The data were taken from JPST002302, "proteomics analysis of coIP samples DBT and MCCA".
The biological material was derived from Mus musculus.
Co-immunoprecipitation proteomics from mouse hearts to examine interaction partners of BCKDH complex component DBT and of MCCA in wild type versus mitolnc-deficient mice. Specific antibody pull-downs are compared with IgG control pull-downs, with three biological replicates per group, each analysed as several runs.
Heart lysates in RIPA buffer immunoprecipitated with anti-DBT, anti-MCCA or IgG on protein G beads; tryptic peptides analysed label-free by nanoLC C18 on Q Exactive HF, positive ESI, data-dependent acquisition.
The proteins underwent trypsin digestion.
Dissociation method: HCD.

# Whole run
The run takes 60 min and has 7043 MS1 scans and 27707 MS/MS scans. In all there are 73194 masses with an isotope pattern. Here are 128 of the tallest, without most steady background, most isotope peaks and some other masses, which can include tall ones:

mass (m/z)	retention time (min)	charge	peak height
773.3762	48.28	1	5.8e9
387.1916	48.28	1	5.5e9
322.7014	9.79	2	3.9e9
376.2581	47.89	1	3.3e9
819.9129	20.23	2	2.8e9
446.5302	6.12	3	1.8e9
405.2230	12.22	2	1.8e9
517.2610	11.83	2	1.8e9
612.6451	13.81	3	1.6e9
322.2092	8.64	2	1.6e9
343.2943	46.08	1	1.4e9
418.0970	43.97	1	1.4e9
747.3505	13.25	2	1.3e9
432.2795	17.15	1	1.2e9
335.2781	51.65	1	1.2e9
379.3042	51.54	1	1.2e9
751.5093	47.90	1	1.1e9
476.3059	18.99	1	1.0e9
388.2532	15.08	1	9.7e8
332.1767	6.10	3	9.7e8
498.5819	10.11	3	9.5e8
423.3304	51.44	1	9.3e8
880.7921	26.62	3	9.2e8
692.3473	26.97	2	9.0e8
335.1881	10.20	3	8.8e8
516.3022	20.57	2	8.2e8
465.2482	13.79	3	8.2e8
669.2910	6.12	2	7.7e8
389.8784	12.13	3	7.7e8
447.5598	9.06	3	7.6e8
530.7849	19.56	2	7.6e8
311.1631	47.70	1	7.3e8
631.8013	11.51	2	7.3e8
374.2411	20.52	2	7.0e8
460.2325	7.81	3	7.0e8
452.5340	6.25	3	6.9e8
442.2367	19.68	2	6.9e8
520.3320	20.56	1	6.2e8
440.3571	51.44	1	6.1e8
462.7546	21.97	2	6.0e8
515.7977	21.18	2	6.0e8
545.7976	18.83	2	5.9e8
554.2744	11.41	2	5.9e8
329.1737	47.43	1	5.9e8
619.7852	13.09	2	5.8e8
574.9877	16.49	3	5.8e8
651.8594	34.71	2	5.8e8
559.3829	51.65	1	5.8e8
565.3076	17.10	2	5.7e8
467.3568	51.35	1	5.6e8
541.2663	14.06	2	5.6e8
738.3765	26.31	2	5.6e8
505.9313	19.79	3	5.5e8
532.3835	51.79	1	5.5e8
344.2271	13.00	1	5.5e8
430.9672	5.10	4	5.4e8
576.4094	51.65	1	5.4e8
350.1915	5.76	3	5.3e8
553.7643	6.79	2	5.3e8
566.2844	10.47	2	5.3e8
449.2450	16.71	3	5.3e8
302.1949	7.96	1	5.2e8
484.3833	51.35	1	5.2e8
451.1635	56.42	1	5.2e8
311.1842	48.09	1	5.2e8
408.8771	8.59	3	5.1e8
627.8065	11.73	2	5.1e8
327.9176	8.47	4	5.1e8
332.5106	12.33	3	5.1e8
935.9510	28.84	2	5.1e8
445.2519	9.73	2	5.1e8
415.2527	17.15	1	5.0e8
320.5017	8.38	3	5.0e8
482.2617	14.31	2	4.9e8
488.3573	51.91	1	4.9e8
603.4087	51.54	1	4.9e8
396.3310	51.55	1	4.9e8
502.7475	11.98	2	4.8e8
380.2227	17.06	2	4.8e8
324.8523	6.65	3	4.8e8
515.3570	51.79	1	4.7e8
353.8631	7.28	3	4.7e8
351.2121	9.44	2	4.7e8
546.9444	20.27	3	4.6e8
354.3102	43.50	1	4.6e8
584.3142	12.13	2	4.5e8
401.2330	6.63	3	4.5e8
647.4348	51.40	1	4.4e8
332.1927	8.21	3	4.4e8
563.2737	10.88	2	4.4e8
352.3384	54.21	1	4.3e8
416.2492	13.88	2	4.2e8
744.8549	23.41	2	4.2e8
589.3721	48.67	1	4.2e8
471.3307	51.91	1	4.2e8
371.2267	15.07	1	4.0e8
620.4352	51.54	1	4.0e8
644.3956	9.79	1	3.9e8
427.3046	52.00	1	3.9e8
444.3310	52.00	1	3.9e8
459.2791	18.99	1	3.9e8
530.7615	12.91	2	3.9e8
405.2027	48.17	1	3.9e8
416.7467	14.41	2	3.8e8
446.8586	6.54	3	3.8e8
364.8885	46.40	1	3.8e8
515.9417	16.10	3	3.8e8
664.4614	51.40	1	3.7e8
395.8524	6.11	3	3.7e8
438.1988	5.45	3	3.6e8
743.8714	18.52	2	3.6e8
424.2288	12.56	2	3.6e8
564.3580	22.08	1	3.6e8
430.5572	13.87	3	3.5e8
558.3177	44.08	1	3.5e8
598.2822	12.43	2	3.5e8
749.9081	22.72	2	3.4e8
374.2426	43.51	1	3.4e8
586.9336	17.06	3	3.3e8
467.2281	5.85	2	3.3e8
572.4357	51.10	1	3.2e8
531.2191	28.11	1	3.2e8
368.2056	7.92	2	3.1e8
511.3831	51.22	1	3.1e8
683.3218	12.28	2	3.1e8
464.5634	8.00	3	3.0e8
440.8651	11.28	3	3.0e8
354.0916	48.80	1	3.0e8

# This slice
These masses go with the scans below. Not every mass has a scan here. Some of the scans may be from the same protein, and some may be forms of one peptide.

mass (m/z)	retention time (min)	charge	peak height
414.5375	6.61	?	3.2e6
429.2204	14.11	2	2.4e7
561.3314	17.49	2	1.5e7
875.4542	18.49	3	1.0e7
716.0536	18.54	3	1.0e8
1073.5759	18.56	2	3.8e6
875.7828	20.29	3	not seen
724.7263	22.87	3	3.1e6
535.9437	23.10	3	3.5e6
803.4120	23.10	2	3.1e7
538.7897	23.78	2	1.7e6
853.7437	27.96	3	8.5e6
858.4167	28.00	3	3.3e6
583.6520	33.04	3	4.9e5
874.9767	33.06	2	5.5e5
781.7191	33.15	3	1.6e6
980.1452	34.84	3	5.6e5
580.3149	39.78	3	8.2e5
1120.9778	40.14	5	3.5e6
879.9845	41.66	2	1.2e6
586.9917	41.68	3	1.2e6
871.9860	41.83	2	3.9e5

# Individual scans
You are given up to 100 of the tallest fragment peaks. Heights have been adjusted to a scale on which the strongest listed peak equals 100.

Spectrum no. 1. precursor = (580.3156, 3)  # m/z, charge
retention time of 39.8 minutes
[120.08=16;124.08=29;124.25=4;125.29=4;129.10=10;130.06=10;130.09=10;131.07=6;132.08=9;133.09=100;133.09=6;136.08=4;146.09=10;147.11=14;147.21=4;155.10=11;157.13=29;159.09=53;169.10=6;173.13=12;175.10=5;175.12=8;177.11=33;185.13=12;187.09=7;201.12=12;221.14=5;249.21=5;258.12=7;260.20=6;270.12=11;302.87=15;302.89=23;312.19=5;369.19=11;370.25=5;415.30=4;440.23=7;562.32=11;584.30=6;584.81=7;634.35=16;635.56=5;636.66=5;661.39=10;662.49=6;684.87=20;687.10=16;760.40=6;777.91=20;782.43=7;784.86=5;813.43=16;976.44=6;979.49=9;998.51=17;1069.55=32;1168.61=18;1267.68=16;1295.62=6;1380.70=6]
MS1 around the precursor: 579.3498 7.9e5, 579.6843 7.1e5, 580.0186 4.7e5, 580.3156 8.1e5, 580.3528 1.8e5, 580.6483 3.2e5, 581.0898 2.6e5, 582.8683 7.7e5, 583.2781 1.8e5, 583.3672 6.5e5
Call: LAWTVVASEVVTNSLK plus a sodium ion in place of a proton (+21.982 Da), site not determined
Confidence: probable
Protein: Titin (Ttn, A2ASS6)
Ions assigned: 129.10 [y1-H2O] | 130.09 [y1-NH3] | 147.11 [y1] | 157.13 [a2] | 159.09 [imm(W)] | 185.13 [b2] | 260.20 [y2] | 562.32 [y5] | 584.81 [y11++] | 634.35 [y12++] | 661.39 [y6] | 684.87 [y13++] | 777.91 [y14++] | 813.43 [y15++] | 979.49 [b9] | 998.51 [y9] | 1069.55 [y10] | 1168.61 [y11] | 1267.68 [y12]

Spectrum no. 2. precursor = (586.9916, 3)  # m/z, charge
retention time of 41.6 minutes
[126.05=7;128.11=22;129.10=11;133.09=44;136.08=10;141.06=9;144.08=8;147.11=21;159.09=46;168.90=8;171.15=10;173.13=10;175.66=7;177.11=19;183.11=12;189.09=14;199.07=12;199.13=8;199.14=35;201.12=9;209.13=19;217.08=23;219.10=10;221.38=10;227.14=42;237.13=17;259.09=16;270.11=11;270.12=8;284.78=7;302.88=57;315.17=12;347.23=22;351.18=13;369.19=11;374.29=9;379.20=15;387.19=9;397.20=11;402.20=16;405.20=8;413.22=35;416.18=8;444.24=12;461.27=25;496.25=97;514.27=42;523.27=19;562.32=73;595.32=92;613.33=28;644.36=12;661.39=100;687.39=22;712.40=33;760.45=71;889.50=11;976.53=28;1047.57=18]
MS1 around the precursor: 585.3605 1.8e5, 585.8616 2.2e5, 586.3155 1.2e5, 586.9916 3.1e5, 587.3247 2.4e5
Against scan 1, this peptide measures about 20.03 Da heavier. The peaks in common include scan 1's y1, y5 and y6.
Call: [Acetyl]-LAWTVVASEVVTNSLK
Confidence: probable
Protein: Titin (Ttn, A2ASS6)
Ions assigned: 128.11 [a1] | 129.10 [y1-H2O] | 147.11 [y1] | 159.09 [imm(W)] | 173.13 [internal-TV-CO] | 183.11 [internal-TV-H2O] | 189.09 [internal-SE-CO] | 199.07 [internal-SE-H2O] | 199.14 [a2] | 201.12 [internal-TV] | 209.13 [b2-H2O] | 217.08 [internal-SE] | 227.14 [b2] | 315.17 [internal-VTN] | 347.23 [y3] | 387.19 [internal-VASE] | 402.20 [internal-VTNS] | 413.22 [b3] | 444.24 [y4-NH3] | 461.27 [y4] | 496.25 [b4-H2O] | 514.27 [b4] | 562.32 [y5] | 595.32 [b5-H2O] | 613.33 [b5] | 644.36 [y6-NH3] | 661.39 [y6] | 712.40 [b6] | 760.45 [y7] | 889.50 [y8] | 976.53 [y9] | 1047.57 [y10]

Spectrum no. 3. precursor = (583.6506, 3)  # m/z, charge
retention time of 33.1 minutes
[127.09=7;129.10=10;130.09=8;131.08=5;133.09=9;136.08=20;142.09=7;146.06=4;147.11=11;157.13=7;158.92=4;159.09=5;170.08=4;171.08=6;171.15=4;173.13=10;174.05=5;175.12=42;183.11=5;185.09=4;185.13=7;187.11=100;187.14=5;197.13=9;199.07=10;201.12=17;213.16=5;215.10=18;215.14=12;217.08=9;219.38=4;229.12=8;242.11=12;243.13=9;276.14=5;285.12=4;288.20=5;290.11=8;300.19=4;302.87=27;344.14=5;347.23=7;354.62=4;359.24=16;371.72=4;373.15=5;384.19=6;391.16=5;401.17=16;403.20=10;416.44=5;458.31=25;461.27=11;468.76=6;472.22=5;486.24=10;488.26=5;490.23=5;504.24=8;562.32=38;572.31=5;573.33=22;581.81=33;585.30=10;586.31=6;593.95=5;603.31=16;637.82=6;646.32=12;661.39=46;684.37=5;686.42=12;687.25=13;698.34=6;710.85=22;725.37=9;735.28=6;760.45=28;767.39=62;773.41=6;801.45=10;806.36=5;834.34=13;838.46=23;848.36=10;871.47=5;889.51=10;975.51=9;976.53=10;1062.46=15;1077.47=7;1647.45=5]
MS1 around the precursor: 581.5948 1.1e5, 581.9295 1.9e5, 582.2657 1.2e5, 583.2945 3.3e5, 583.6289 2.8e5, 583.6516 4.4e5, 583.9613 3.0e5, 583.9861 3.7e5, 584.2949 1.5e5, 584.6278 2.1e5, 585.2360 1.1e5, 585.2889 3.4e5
Relative to scan 1, this peptide measures about 10.01 Da heavier. Recurring here: scan 1's b2, y1, y5 and y6.
Call: LAW[Dioxidation]TVVASEVVTNSLK
Confidence: probable
Protein: Titin (Ttn, A2ASS6)
Ions assigned: 129.10 [y1-H2O] | 130.09 [y1-NH3] | 147.11 [y1] | 157.13 [a2] | 159.09 [imm(W)] | 185.13 [b2] | 300.19 [internal-TVV] | 347.23 [y3] | 371.72 [y7-H2O++] | 373.15 [internal-AW[Dioxidation]T-H2O] | 391.16 [internal-AW[Dioxidation]T] | 403.20 [b3] | 461.27 [y4] | 486.24 [b4-H2O] | 490.23 [internal-AW[Dioxidation]TV] | 504.24 [b4] | 562.32 [y5] | 585.30 [b5-H2O] | 603.31 [b5] | 661.39 [y6] | 684.37 [b6-H2O] | 760.45 [y7] | 773.41 [b7] | 976.53 [y9]

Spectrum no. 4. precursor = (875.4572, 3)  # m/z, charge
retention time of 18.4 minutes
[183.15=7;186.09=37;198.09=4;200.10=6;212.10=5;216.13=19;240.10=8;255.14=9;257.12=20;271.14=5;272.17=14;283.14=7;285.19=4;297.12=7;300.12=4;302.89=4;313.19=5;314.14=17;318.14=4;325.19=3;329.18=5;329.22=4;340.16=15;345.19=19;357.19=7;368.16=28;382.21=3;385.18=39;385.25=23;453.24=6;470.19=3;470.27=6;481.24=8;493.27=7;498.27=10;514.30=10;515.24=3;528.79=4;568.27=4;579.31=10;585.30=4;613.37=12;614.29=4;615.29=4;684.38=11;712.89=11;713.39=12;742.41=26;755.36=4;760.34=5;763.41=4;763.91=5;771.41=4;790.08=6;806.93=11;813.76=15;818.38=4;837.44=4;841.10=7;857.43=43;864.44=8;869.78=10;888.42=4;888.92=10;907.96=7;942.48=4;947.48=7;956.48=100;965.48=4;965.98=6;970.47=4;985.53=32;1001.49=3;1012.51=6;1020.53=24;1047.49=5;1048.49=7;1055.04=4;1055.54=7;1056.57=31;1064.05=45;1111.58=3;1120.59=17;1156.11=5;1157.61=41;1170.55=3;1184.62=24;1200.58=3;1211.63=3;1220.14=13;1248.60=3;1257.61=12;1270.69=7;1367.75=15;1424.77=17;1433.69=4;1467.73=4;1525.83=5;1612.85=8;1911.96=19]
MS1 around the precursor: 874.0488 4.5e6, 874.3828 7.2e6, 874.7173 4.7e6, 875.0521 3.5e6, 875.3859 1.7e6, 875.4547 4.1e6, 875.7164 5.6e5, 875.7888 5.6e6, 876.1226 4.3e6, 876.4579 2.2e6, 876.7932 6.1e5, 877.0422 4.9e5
Call: NAAGAISKPSDSTGPITAKDEVELPR
Confidence: confident
Protein: Titin (Ttn, A2ASS6)
Ions assigned: 186.09 [b2] | 200.10 [internal-AAG] | 216.13 [internal-SK] | 240.10 [b3-NH3] | 255.14 [y2-NH3] | 257.12 [b3] | 271.14 [internal-AAGA] | 272.17 [y2] | 297.12 [b4-NH3] | 300.12 [internal-PSD] | 313.19 [internal-SKP] | 314.14 [b4] | 329.18 [internal-GAIS] | 329.22 [internal-ISK] | 357.19 [a5] | 368.16 [b5-NH3] | 385.18 [b5] | 385.25 [y3] | 470.27 [a6] | 481.24 [b6-NH3] | 493.27 [y8++] | 498.27 [b6] | 514.30 [y4] | 528.79 [y9++] | 568.27 [b7-NH3] | 579.31 [y10++] | 585.30 [b7] | 613.37 [y5] | 684.38 [y12++] | 712.89 [y13++] | 713.39 [b8] | 742.41 [y6] | 763.41 [y14++] | 763.91 [y14++ isotope] | 790.08 [y23+++] | 806.93 [y15++] | 813.76 [y24+++] | 837.44 [y25+++] | 857.43 [y7] | 864.44 [y16++] | 869.78 [precursor-NH3+++] | 907.96 [y17++] | 947.48 [y18-H2O++] | 956.48 [y18++] | 985.53 [y8] | 1020.53 [y19++] | 1055.04 [y20-H2O++] | 1055.54 [y20-NH3++] | 1056.57 [y9] | 1064.05 [y20++] | 1111.58 [y21-H2O++] | 1120.59 [y21++] | 1156.11 [y22++] | 1157.61 [y10] | 1184.62 [y23++] | 1200.58 [b13] | 1211.63 [y24-NH3++] | 1220.14 [y24++] | 1257.61 [b14] | 1270.69 [y11] | 1367.75 [y12] | 1424.77 [y13] | 1467.73 [b16] | 1525.83 [y14] | 1612.85 [y15] | 1911.96 [y18]

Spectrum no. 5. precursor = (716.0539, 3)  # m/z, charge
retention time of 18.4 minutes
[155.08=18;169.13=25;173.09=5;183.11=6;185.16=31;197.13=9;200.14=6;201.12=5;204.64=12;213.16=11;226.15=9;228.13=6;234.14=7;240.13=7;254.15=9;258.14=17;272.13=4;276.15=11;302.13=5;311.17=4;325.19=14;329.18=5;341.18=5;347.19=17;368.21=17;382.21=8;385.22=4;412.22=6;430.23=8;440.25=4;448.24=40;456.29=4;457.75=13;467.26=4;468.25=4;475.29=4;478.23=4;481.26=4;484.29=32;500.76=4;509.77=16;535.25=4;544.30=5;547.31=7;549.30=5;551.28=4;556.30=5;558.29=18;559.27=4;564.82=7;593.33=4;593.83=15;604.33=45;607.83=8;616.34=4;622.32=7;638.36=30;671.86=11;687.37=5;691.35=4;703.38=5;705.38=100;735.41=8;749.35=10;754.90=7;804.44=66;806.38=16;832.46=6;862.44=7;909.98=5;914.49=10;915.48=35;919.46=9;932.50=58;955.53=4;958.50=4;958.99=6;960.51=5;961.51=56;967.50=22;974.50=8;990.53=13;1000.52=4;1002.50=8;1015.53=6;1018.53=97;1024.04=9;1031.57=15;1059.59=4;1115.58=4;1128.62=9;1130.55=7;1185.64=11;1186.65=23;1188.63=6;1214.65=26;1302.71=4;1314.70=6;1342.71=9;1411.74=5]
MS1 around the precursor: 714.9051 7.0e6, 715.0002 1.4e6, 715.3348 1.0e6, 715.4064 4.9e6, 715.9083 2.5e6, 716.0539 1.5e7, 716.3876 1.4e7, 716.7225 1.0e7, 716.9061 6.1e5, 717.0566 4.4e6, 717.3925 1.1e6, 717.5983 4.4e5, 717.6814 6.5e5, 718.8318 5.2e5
Call: VLDRPGPPEGPVQVTGVTAEK
Confidence: confident
Protein: Titin (Ttn, A2ASS6)
Ions assigned: 155.08 [internal-PG] | 169.13 [internal-PV-CO] | 173.09 [internal-TA] | 183.11 [internal-VT-H2O] | 185.16 [a2] | 197.13 [internal-PV] | 200.14 [internal-VQ-CO] | 201.12 [internal-VT] | 213.16 [b2] | 228.13 [internal-VQ] | 254.15 [internal-GPV] | 258.14 [y2-H2O] | 272.13 [internal-DR] | 276.15 [y2] | 302.13 [internal-TAE] | 311.17 [b6-NH3++] | 325.19 [internal-PVQ] | 329.18 [y3-H2O] | 347.19 [y3] | 368.21 [b7++] | 382.21 [internal-GPVQ] | 385.22 [internal-LDR] | 430.23 [y4-H2O] | 448.24 [y4] | 456.29 [a4] | 457.75 [y9-H2O++] | 467.26 [b4-NH3] | 478.23 [internal-PGPPE] | 481.26 [b9++] | 484.29 [b4] | 500.76 [b10-H2O++] | 509.77 [b10++] | 535.25 [internal-PGPPEG] | 547.31 [y5] | 556.30 [y11-NH3++] | 558.29 [b11++] | 564.82 [y11++] | 593.33 [y12++] | 604.33 [y6] | 607.83 [b12++] | 638.36 [b6] | 671.86 [b13++] | 687.37 [y7-H2O] | 705.38 [y7] | 735.41 [b7] | 754.90 [y15++] | 804.44 [y8] | 909.98 [y18++] | 914.49 [y9-H2O] | 915.48 [y9-NH3] | 932.50 [y9] | 958.50 [y19-H2O++] | 958.99 [y19-NH3++] | 961.51 [b9] | 967.50 [y19++] | 990.53 [a10] | 1000.52 [b20++] | 1015.53 [y20-NH3++] | 1018.53 [b10] | 1024.04 [y20++] | 1031.57 [y10] | 1115.58 [b11] | 1128.62 [y11] | 1185.64 [y12] | 1186.65 [a12] | 1214.65 [b12] | 1342.71 [b13] | 1411.74 [y14]

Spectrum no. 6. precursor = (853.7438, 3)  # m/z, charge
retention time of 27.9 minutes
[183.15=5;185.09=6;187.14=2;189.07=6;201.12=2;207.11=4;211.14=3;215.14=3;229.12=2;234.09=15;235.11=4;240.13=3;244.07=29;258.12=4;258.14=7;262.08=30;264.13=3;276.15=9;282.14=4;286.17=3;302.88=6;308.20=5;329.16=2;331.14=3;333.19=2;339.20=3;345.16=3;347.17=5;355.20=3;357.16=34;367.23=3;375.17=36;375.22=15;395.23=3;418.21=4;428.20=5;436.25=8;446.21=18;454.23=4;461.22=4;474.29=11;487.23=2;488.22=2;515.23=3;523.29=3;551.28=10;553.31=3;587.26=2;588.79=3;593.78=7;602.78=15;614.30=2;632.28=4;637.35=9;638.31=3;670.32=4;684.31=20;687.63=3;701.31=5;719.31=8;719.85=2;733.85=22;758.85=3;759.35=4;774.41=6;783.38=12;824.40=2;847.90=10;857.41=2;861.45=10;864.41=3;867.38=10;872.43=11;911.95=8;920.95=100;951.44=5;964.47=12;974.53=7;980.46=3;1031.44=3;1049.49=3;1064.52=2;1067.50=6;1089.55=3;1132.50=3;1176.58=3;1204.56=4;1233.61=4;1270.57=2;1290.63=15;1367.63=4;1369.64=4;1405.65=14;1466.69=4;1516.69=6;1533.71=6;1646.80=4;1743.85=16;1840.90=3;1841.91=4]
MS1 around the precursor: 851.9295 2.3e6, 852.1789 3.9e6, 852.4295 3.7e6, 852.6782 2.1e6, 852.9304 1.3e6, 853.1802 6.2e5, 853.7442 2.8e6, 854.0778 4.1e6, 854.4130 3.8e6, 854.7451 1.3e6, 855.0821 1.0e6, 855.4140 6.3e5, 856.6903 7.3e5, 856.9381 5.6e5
Call: C[Carbamidomethyl]TLAWSPPLQDGGSDISHYVVEK
Confidence: confident
Protein: Titin (Ttn, A2ASS6)
Ions assigned: 183.15 [internal-PL-CO] | 185.09 [internal-SP] | 187.14 [internal-TL-CO] | 201.12 [internal-IS] | 211.14 [internal-PL] | 215.14 [internal-TL] | 229.12 [internal-DI] | 234.09 [a2] | 244.07 [b2-H2O] | 258.12 [internal-AW] | 258.14 [y2-H2O] | 262.08 [b2] | 264.13 [internal-SPP-H2O] | 276.15 [y2] | 282.14 [internal-SPP] | 286.17 [internal-TLA] | 308.20 [internal-PPL] | 339.20 [internal-PLQ] | 345.16 [internal-AWS] | 347.17 [a3] | 357.16 [b3-H2O] | 375.17 [b3] | 375.22 [y3] | 395.23 [internal-SPPL] | 418.21 [a4] | 428.20 [b4-H2O] | 436.25 [internal-PPLQ] | 446.21 [b4] | 454.23 [internal-PLQD] | 474.29 [y4] | 487.23 [internal-SHYV] | 551.28 [internal-PPLQD] | 632.28 [b5] | 637.35 [y5] | 701.31 [b6-H2O] | 719.31 [b6] | 758.85 [y14-NH3++] | 759.35 [y14-NH3++ isotope] | 774.41 [y6] | 861.45 [y7] | 872.43 [y16++] | 911.95 [y17-H2O++] | 920.95 [y17++] | 964.47 [y18++] | 974.53 [y8] | 1089.55 [y9] | 1176.58 [y10] | 1233.61 [y11] | 1290.63 [y12] | 1405.65 [y13] | 1516.69 [y14-NH3] | 1533.71 [y14] | 1646.80 [y15] | 1743.85 [y16] | 1840.90 [y17] | 1841.91 [y17 isotope]

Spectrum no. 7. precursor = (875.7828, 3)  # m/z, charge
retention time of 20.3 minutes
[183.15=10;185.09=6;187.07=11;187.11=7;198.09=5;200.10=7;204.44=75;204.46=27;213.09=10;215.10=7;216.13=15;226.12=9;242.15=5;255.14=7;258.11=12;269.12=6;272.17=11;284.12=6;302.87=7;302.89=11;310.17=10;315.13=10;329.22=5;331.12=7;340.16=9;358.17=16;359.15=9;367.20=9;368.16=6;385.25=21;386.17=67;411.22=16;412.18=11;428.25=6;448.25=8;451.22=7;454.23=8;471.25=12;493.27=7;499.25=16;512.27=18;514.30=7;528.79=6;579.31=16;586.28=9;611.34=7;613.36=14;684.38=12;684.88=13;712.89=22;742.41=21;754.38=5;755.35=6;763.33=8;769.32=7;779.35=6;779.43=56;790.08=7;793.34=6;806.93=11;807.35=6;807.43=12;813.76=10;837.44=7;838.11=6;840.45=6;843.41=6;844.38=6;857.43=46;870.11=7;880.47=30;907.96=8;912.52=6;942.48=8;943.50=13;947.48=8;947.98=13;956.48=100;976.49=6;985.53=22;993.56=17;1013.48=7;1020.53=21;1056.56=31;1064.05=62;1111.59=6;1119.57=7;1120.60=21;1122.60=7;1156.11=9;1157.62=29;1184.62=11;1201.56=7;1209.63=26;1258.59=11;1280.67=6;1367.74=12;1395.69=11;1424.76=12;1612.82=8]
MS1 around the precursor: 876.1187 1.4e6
Relative to scan 4, this peptide measures about 0.98 Da heavier. Recurring here: that scan's y19++, y20++, y21++, y22++, y23++, y23+++, y24+++ and y25+++. Shifted by that mass: that scan's b3 to 258.11, b4 to 315.13, b5 to 386.17, b6 to 499.25, b7 to 586.28.
Call: N[Deamidated]AAGAISKPSDSTGPITAKDEVELPR
Confidence: confident
Protein: Titin (Ttn, A2ASS6)
Ions assigned: 185.09 [internal-PS] | 187.07 [b2] | 200.10 [internal-AAG] | 216.13 [internal-SK] | 242.15 [internal-GAI] | 255.14 [y2-NH3] | 258.11 [b3] | 272.17 [y2] | 315.13 [b4] | 329.22 [internal-ISK] | 358.17 [a5] | 368.16 [b5-H2O] | 385.25 [y3] | 386.17 [b5] | 471.25 [a6] | 493.27 [y8++] | 499.25 [b6] | 514.30 [y4] | 528.79 [y9++] | 579.31 [y10++] | 586.28 [b7] | 613.36 [y5] | 684.38 [y12++] | 684.88 [y12++ isotope] | 712.89 [y13++] | 742.41 [y6] | 790.08 [y23+++] | 806.93 [y15++] | 807.43 [y15++ isotope] | 813.76 [y24+++] | 837.44 [y25+++] | 857.43 [y7] | 870.11 [precursor-NH3+++] | 907.96 [y17++] | 942.48 [b20++] | 947.48 [y18-H2O++] | 947.98 [y18-NH3++] | 956.48 [y18++] | 985.53 [y8] | 1013.48 [b11] | 1020.53 [y19++] | 1056.56 [y9] | 1064.05 [y20++] | 1111.59 [y21-H2O++] | 1120.60 [y21++] | 1156.11 [y22++] | 1157.62 [y10] | 1184.62 [y23++] | 1201.56 [b13] | 1258.59 [b14] | 1367.74 [y12] | 1424.76 [y13]

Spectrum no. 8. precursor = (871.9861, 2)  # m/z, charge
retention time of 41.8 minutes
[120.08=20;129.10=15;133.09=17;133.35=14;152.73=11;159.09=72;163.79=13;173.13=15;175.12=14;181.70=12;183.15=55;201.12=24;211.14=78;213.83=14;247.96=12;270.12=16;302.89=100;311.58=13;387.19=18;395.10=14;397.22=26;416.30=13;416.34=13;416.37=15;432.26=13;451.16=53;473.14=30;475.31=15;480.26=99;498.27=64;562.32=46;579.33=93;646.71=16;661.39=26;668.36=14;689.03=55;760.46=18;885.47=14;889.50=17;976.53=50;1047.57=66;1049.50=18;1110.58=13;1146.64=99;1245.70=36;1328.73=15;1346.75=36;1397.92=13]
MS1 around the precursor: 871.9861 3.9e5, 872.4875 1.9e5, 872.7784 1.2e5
Relative to scan 3, the neutral mass is about 5.97 Da lighter. Shared peaks include that scan's y5, y6, y7 and y9. Moved by the same mass: that scan's b3 to 397.22, b4 to 498.27.
Call: [Delta:H(2)C(2)]-LAWTVVASEVVTNSLK
Confidence: probable
Protein: Titin (Ttn, A2ASS6)
Ions assigned: 129.10 [y1-H2O] | 159.09 [imm(W)] | 173.13 [internal-TV-CO] | 183.15 [a2] | 201.12 [internal-TV] | 211.14 [b2] | 397.22 [b3] | 480.26 [b4-H2O] | 498.27 [b4] | 562.32 [y5] | 579.33 [b5-H2O] | 661.39 [y6] | 760.46 [y7] | 889.50 [y8] | 976.53 [y9] | 1047.57 [y10] | 1146.64 [y11] | 1245.70 [y12] | 1328.73 [y13-H2O] | 1346.75 [y13]

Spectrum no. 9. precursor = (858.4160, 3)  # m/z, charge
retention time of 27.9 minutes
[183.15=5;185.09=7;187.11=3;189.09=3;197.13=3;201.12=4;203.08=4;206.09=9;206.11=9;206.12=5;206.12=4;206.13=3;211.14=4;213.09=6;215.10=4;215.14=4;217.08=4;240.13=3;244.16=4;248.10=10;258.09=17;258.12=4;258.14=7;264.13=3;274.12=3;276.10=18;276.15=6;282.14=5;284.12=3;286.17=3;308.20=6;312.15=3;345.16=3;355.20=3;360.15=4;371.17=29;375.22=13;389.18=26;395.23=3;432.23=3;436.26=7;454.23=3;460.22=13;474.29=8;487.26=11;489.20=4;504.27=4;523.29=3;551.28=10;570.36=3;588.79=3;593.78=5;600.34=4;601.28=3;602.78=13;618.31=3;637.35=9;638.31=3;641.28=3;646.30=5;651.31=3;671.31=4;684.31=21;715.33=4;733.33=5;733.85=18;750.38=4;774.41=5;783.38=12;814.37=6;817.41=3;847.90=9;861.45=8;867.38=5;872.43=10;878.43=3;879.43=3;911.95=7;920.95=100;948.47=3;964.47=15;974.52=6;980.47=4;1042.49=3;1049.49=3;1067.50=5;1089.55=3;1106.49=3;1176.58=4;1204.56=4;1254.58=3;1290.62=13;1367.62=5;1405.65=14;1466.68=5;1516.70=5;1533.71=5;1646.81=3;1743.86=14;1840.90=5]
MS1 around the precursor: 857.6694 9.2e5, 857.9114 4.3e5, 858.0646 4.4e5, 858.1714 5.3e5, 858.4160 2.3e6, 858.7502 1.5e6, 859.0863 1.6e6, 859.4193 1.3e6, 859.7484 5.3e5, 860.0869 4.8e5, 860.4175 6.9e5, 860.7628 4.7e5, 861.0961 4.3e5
Against scan 6, the neutral mass is about 14.02 Da heavier. Shared peaks include that scan's y13, y14, y15, y16, y16++, y17, y17++ and y18++. Moved by the same mass: that scan's b2 to 276.10, b3 to 389.18, b4 to 460.22, b5 to 646.30, b6 to 733.33.
Call: C[Propionamide]TLAWSPPLQDGGSDISHYVVEK
Confidence: likely
Protein: Titin (Ttn, A2ASS6), if the peptide is right
Ions assigned: 183.15 [internal-PL-CO] | 185.09 [internal-SP] | 197.13 [internal-TL-H2O] | 201.12 [internal-IS] | 211.14 [internal-PL] | 215.14 [internal-TL] | 248.10 [a2] | 258.09 [b2-H2O] | 258.12 [internal-AW] | 258.14 [y2-H2O] | 264.13 [internal-SPP-H2O] | 274.12 [internal-WS] | 276.10 [b2] | 276.15 [y2] | 282.14 [internal-SPP] | 286.17 [internal-TLA] | 308.20 [internal-PPL] | 345.16 [internal-AWS] | 371.17 [b3-H2O] | 375.22 [y3] | 389.18 [b3] | 395.23 [internal-SPPL] | 432.23 [a4] | 436.26 [internal-PPLQ] | 454.23 [internal-PLQD] | 460.22 [b4] | 474.29 [y4] | 551.28 [internal-PPLQD] | 618.31 [a5] | 637.35 [y5] | 646.30 [b5] | 715.33 [b6-H2O] | 733.33 [b6] | 774.41 [y6] | 861.45 [y7] | 872.43 [y16++] | 911.95 [y17-H2O++] | 920.95 [y17++] | 964.47 [y18++] | 974.52 [y8] | 1089.55 [y9] | 1176.58 [y10] | 1290.62 [y12] | 1405.65 [y13] | 1516.70 [y14-NH3] | 1533.71 [y14] | 1646.81 [y15] | 1743.86 [y16] | 1840.90 [y17]

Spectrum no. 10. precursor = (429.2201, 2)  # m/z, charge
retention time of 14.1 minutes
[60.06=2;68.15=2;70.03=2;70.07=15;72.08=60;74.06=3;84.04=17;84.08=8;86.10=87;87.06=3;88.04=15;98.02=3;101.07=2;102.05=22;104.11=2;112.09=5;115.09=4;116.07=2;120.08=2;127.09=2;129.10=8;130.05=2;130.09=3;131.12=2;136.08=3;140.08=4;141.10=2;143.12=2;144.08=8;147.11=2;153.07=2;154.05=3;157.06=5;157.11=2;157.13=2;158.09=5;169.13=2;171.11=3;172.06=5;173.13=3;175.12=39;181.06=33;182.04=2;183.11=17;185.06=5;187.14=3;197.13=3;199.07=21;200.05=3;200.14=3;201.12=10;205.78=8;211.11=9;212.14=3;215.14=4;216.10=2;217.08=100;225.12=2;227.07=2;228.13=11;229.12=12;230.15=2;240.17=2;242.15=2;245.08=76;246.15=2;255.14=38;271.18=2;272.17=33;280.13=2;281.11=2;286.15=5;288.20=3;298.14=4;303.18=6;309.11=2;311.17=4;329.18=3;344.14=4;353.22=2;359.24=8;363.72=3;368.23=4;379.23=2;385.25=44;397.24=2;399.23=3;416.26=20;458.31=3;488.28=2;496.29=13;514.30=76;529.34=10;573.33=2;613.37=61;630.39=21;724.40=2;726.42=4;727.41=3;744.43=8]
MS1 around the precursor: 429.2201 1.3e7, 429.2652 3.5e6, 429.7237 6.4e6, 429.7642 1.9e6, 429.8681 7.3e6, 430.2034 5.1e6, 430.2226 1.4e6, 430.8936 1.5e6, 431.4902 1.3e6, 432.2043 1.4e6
Relative to scan 4, the neutral mass is about 1766.92 Da lighter. The peaks in common include scan 4's y2, y3, y4 and y5.
Call: DEVELPR
Confidence: confident
Protein: Titin (Ttn, A2ASS6)
Ions assigned: 70.07 [imm(P)] | 72.08 [imm(V)] | 84.04 [imm(E-H2O)] | 86.10 [imm(L/I)] | 88.04 [a1] | 102.05 [imm(E)] | 112.09 [imm(R-NH3)] | 157.11 [y1-H2O] | 158.09 [y1-NH3] | 175.12 [y1] | 201.12 [internal-EV-CO] | 211.11 [internal-EV-H2O] | 217.08 [a2] | 227.07 [b2-H2O] | 229.12 [internal-EV] | 245.08 [b2] | 255.14 [y2-NH3] | 272.17 [y2] | 344.14 [b3] | 368.23 [y3-NH3] | 385.25 [y3] | 496.29 [y4-H2O] | 514.30 [y4] | 613.37 [y5] | 724.40 [y6-H2O]

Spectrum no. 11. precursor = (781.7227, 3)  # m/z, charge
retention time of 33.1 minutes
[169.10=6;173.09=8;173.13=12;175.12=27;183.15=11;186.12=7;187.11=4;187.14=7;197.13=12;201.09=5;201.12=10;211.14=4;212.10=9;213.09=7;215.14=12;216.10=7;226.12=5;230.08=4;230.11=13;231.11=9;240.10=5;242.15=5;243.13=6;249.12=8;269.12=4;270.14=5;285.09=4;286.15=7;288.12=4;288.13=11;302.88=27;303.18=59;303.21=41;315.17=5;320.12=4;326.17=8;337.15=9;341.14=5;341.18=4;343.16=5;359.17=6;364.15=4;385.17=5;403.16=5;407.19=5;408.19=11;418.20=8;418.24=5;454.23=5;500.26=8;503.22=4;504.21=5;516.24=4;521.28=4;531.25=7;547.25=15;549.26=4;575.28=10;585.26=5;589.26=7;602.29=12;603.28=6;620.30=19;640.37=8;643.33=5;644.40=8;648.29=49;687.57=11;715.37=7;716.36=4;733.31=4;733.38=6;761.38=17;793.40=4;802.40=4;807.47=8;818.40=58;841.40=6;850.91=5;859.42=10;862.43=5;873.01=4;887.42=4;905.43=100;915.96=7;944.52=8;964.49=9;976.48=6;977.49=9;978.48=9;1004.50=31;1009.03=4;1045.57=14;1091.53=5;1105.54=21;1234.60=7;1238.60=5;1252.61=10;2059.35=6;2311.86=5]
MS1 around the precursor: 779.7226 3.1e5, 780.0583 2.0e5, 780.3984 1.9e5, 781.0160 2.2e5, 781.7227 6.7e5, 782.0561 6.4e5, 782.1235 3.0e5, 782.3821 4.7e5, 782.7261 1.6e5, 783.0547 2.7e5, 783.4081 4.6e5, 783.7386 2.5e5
Call: ASFTNVIETQFTVSGLTEDQR
Confidence: confident
Protein: Titin (Ttn, A2ASS6)
Ions assigned: 169.10 [internal-VS-H2O] | 173.13 [internal-TV-CO] | 175.12 [y1] | 187.11 [internal-VS] | 187.14 [internal-LT-CO] | 197.13 [internal-LT-H2O] | 201.12 [internal-TV] | 212.10 [internal-TQ-H2O] | 215.14 [internal-LT] | 216.10 [internal-TN] | 230.11 [internal-TQ] | 231.11 [internal-FT-H2O] | 243.13 [internal-IE] | 249.12 [internal-FT] | 286.15 [y2-NH3] | 288.13 [b3-H2O] | 303.18 [y2] | 315.17 [internal-TNV] | 407.19 [b4] | 418.20 [y3] | 503.22 [b5-H2O] | 504.21 [b5-NH3] | 547.25 [y4] | 602.29 [b6-H2O] | 603.28 [b6-NH3] | 620.30 [b6] | 648.29 [y5] | 715.37 [b7-H2O] | 716.36 [b7-NH3] | 733.38 [b7] | 761.38 [y6] | 818.40 [y7] | 862.43 [b8] | 887.42 [y8-H2O] | 905.43 [y8] | 1004.50 [y9] | 1091.53 [b10] | 1105.54 [y10] | 1234.60 [y11-H2O] | 1238.60 [b11] | 1252.61 [y11]

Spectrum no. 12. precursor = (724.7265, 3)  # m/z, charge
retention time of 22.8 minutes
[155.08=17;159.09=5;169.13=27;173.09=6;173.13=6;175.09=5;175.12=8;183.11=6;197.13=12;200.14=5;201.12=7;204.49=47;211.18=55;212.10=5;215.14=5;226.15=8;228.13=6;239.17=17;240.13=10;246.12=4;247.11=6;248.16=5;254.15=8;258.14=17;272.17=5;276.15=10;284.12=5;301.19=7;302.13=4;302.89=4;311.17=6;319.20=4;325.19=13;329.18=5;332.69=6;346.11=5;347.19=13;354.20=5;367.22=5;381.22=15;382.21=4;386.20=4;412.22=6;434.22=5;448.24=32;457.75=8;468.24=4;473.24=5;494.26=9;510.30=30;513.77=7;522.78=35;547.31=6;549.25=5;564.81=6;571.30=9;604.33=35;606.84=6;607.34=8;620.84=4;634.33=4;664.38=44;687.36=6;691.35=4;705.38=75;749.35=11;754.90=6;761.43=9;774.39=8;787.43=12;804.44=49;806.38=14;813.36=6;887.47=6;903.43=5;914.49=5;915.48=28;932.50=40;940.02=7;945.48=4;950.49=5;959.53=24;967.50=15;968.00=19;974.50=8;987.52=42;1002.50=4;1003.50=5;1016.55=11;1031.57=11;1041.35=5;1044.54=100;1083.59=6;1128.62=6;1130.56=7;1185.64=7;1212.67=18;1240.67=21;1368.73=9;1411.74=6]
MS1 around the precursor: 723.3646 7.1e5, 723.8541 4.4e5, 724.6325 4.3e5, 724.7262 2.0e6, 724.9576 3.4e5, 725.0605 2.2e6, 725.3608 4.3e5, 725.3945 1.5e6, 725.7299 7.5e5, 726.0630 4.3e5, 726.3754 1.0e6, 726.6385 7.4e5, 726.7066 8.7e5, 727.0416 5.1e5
Against scan 5, the neutral mass is about 26.02 Da heavier. Recurring here: that scan's y9, y10, y11, y11++, y12, y14, y15++ and y19++. Moved by the same mass, divided by the ion's charge: scan 5's b2 to 239.17, b4 to 510.30, b6 to 664.38, b7 to 761.43, b7++ to 381.22.
Call: [Delta:H(2)C(2)]-VLDRPGPPEGPVQVTGVTAEK
Confidence: likely
Protein: Titin (Ttn, A2ASS6), if the peptide is right
Ions assigned: 155.08 [internal-PG] | 169.13 [internal-PV-CO] | 173.09 [internal-TA] | 173.13 [internal-VT-CO] | 183.11 [internal-VT-H2O] | 197.13 [internal-PV] | 200.14 [internal-VQ-CO] | 201.12 [internal-VT] | 211.18 [a2] | 228.13 [internal-VQ] | 239.17 [b2] | 254.15 [internal-GPV] | 258.14 [y2-H2O] | 276.15 [y2] | 284.12 [internal-PEG] | 302.13 [internal-TAE] | 325.19 [internal-PVQ] | 329.18 [y3-H2O] | 332.69 [b6++] | 347.19 [y3] | 354.20 [b3] | 381.22 [b7++] | 382.21 [internal-GPVQ] | 386.20 [internal-QVTG] | 448.24 [y4] | 457.75 [y9-H2O++] | 494.26 [b9++] | 510.30 [b4] | 513.77 [b10-H2O++] | 522.78 [b10++] | 547.31 [y5] | 564.81 [y11++] | 571.30 [b11++] | 604.33 [y6] | 620.84 [b12++] | 664.38 [b6] | 687.36 [y7-H2O] | 705.38 [y7] | 754.90 [y15++] | 761.43 [b7] | 804.44 [y8] | 914.49 [y9-H2O] | 915.48 [y9-NH3] | 932.50 [y9] | 959.53 [a9] | 967.50 [y19++] | 968.00 [y19++ isotope] | 987.52 [b9] | 1016.55 [a10] | 1031.57 [y10] | 1044.54 [b10] | 1128.62 [y11] | 1185.64 [y12] | 1212.67 [a12] | 1240.67 [b12] | 1368.73 [b13] | 1411.74 [y14]

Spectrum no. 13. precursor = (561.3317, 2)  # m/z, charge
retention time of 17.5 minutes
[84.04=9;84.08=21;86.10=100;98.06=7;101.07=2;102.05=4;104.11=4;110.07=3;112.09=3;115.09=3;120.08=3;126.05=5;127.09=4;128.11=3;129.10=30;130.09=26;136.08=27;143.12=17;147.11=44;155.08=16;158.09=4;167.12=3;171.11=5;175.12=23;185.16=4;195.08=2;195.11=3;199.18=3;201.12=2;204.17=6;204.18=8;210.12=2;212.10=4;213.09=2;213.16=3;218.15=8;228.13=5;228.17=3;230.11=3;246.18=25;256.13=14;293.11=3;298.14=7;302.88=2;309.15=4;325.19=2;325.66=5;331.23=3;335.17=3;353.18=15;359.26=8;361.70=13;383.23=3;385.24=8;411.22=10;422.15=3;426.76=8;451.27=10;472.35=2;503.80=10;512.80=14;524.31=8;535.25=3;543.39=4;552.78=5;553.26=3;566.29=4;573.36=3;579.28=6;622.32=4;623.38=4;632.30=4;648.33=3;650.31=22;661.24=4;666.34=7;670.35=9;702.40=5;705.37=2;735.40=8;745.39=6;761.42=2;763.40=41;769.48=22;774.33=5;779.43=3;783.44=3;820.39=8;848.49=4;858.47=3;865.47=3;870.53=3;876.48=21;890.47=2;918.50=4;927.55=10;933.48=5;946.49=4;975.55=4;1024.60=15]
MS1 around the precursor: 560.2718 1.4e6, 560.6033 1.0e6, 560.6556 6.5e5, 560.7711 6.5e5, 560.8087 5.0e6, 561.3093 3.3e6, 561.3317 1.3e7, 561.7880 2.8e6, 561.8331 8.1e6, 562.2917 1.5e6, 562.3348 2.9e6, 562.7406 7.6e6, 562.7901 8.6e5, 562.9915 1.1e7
Call: PPGTPEAIIVK
Confidence: confident
Protein: Titin (Ttn, A2ASS6)
Ions assigned: 84.04 [imm(E-H2O)] | 84.08 [imm(K-NH3)] | 86.10 [imm(L/I)] | 102.05 [imm(E)] | 127.09 [internal-PG-CO] | 129.10 [y1-H2O] | 130.09 [y1-NH3] | 147.11 [y1] | 155.08 [internal-PG] | 167.12 [a2] | 185.16 [internal-IV-CO] | 195.11 [b2] | 213.16 [internal-IV] | 228.17 [y2-H2O] | 246.18 [y2] | 256.13 [internal-PGT] | 298.14 [internal-PEA] | 325.19 [a4] | 335.17 [b4-H2O] | 353.18 [b4] | 359.26 [y3] | 385.24 [y7++] | 411.22 [internal-PEAI] | 426.76 [y8-H2O++] | 472.35 [y4] | 503.80 [y10-H2O++] | 512.80 [y10++] | 524.31 [internal-PEAII] | 543.39 [y5] | 553.26 [internal-PGTPEA] | 579.28 [b6] | 622.32 [a7] | 623.38 [internal-PEAIIV] | 632.30 [b7-H2O] | 650.31 [b7] | 735.40 [a8] | 745.39 [b8-H2O] | 763.40 [b8] | 769.48 [y7] | 848.49 [a9] | 858.47 [b9-H2O] | 870.53 [y8] | 876.48 [b9] | 927.55 [y9] | 975.55 [b10] | 1024.60 [y10]

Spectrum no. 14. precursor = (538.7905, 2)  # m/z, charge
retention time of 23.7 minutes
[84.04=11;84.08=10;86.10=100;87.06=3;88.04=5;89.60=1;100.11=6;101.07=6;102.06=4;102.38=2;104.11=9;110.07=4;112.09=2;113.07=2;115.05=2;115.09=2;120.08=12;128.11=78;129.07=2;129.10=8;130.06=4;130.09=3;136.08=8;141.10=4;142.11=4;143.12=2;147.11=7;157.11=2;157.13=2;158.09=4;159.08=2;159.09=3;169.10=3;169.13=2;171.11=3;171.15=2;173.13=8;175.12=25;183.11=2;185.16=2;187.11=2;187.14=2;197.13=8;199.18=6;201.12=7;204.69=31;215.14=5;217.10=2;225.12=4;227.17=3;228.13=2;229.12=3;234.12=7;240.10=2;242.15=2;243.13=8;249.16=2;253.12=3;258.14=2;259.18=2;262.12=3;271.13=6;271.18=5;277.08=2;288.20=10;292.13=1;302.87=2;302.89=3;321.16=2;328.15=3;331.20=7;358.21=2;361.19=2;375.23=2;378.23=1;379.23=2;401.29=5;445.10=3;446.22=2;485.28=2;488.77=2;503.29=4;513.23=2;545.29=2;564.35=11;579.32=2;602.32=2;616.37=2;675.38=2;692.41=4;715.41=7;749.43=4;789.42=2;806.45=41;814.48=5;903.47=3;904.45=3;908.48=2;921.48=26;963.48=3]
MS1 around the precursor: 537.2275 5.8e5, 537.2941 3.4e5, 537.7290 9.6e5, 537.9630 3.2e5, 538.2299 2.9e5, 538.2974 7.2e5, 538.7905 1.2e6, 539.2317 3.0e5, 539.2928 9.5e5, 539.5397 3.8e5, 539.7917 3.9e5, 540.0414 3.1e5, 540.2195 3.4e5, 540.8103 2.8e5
Call: [Acetyl]-IDGGQYILR
Confidence: likely
Protein: Titin (Ttn, A2ASS6), if the peptide is right
Ions assigned: 84.04 [imm(Q-NH3)] | 86.10 [imm(L/I)] | 87.06 [internal-GG-CO] | 88.04 [imm(D)] | 101.07 [imm(Q)] | 112.09 [imm(R-NH3)] | 115.05 [internal-GG] | 128.11 [a1] | 136.08 [imm(Y)] | 157.11 [y1-H2O] | 158.09 [y1-NH3] | 175.12 [y1] | 199.18 [internal-IL-CO] | 227.17 [internal-IL] | 243.13 [a2] | 253.12 [b2-H2O] | 271.13 [b2] | 271.18 [y2-NH3] | 288.20 [y2] | 292.13 [internal-QY] | 328.15 [b3] | 401.29 [y3] | 513.23 [b5] | 564.35 [y4] | 675.38 [y5-NH3] | 692.41 [y5] | 749.43 [y6] | 789.42 [y7-NH3] | 806.45 [y7] | 903.47 [y8-H2O] | 904.45 [y8-NH3] | 921.48 [y8]

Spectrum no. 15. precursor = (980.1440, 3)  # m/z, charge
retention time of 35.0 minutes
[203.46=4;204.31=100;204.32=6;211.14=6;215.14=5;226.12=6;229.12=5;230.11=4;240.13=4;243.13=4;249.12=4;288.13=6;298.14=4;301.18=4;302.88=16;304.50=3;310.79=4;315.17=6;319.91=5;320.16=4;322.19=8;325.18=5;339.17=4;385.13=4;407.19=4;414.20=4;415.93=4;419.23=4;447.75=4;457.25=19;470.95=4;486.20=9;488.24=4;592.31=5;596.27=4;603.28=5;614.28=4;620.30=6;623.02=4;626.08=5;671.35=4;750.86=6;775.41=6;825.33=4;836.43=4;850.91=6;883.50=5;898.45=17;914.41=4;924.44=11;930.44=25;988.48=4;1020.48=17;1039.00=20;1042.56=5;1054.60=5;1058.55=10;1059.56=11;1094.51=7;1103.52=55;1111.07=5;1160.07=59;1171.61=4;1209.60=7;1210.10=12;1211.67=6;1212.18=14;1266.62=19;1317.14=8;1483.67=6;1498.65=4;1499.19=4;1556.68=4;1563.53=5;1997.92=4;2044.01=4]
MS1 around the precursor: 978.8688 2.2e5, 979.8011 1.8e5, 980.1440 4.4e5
Compared with scan 11, this peptide measures about 595.26 Da heavier. The peaks in common include scan 11's b4 and b6. Shifted by that mass: that scan's y2 to 898.45 (y6 here).
Call: ASFTNVIETQFTVSGLTEDQRYEFR
Confidence: confident
Protein: Titin (Ttn, A2ASS6)
Ions assigned: 226.12 [y3++] | 288.13 [b3-H2O] | 315.17 [internal-TNV] | 322.19 [y2] | 407.19 [b4] | 592.31 [a6] | 603.28 [b6-NH3] | 620.30 [b6] | 750.86 [y12++] | 850.91 [y14++] | 898.45 [y6] | 924.44 [y15++] | 988.48 [y16++] | 1039.00 [y17++] | 1094.51 [y18-H2O++] | 1103.52 [y18++] | 1160.07 [y19++] | 1209.60 [y20++] | 1210.10 [y20++ isotope] | 1266.62 [y21++] | 1317.14 [y22++] | 1483.67 [y12-NH3]

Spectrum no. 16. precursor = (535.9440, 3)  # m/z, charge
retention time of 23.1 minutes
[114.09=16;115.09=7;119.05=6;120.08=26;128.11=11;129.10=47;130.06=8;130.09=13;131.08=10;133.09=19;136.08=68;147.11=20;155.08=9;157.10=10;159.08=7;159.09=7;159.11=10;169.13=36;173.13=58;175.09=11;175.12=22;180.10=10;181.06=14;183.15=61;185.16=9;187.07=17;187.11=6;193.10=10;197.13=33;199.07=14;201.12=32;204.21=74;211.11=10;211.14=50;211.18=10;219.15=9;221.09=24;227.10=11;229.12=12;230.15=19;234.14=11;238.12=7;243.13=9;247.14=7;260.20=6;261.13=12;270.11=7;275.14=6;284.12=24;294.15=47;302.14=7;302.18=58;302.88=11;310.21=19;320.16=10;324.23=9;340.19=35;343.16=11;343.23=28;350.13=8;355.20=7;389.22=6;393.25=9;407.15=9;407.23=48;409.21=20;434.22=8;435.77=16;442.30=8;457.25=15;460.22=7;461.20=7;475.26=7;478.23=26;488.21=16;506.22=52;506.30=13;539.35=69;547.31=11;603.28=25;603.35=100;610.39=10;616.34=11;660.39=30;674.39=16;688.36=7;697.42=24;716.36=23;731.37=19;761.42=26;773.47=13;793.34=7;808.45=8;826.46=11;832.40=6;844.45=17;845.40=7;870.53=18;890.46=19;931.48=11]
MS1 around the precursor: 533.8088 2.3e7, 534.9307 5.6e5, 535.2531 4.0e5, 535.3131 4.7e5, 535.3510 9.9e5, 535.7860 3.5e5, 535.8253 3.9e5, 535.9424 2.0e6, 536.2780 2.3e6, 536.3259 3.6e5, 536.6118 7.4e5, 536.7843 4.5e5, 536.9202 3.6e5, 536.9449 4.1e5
Call: YGVGEPLESAPVLM[Oxidation]K
Confidence: confident
Protein: Titin (Ttn, A2ASS6)
Ions assigned: 129.10 [y1-H2O] | 130.09 [y1-NH3] | 136.08 [imm(Y)] | 147.11 [y1] | 193.10 [a2] | 221.09 [b2] | 230.15 [y2-CH4SO] | 284.12 [internal-GEP] | 294.15 [y2] | 302.18 [y5++] | 310.21 [internal-PVL] | 320.16 [b3] | 340.19 [internal-EPL] | 343.16 [internal-GVGE] | 343.23 [y3-CH4SO] | 355.20 [internal-SAPV] | 389.22 [y3-H2O] | 407.23 [y3] | 442.30 [y4-CH4SO] | 457.25 [internal-PVLM[Oxidation]] | 478.23 [a5] | 488.21 [b5-H2O] | 506.22 [b5] | 506.30 [y4] | 539.35 [y5-CH4SO] | 603.28 [b6] | 603.35 [y5] | 610.39 [y6-CH4SO] | 674.39 [y6] | 688.36 [a7] | 697.42 [y7-CH4SO] | 716.36 [b7] | 761.42 [y7] | 826.46 [y8-CH4SO] | 845.40 [b8] | 890.46 [y8]

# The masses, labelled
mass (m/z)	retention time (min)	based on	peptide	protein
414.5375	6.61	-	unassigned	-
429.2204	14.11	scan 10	DEVELPR	Ttn
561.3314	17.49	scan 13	PPGTPEAIIVK	Ttn
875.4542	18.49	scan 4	NAAGAISKPSDSTGPITAKDEVELPR	Ttn
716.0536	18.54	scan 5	VLDRPGPPEGPVQVTGVTAEK	Ttn
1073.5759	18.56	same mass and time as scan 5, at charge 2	VLDRPGPPEGPVQVTGVTAEK	Ttn
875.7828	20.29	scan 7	N[Deamidated]AAGAISKPSDSTGPITAKDEVELPR	Ttn
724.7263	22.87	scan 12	[Delta:H(2)C(2)]-VLDRPGPPEGPVQVTGVTAEK (uncertain)	Ttn, if the peptide is right
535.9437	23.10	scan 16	YGVGEPLESAPVLM[Oxidation]K	Ttn
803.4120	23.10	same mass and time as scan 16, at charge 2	YGVGEPLESAPVLM[Oxidation]K	Ttn
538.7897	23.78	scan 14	[Acetyl]-IDGGQYILR (uncertain)	Ttn, if the peptide is right
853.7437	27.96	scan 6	C[Carbamidomethyl]TLAWSPPLQDGGSDISHYVVEK	Ttn
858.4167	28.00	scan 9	C[Propionamide]TLAWSPPLQDGGSDISHYVVEK (uncertain)	Ttn, if the peptide is right
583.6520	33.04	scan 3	LAW[Dioxidation]TVVASEVVTNSLK	Ttn
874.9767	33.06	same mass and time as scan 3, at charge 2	LAW[Dioxidation]TVVASEVVTNSLK	Ttn
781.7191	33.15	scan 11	ASFTNVIETQFTVSGLTEDQR	Ttn
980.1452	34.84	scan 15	ASFTNVIETQFTVSGLTEDQRYEFR	Ttn
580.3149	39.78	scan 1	LAWTVVASEVVTNSLK with a sodium ion in place of a proton (+21.982 Da) (unlocalised)	Ttn
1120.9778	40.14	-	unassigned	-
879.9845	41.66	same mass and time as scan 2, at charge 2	[Acetyl]-LAWTVVASEVVTNSLK	Ttn
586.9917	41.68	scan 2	[Acetyl]-LAWTVVASEVVTNSLK	Ttn
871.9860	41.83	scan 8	[Delta:H(2)C(2)]-LAWTVVASEVVTNSLK	Ttn

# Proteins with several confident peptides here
- Scans 1, 2, 3, 4, 5, 6, 7, 8, 10, 11, 13, 15 and 16: 9 peptides of Titin (Ttn, A2ASS6). These scans cover residues 25312-25322, 25359-25383, 25388-25413, 25504-25547, 25553-25568 and 25588-25602 of its 35213 residues. Scans 9, 12 and 14 may belong here too.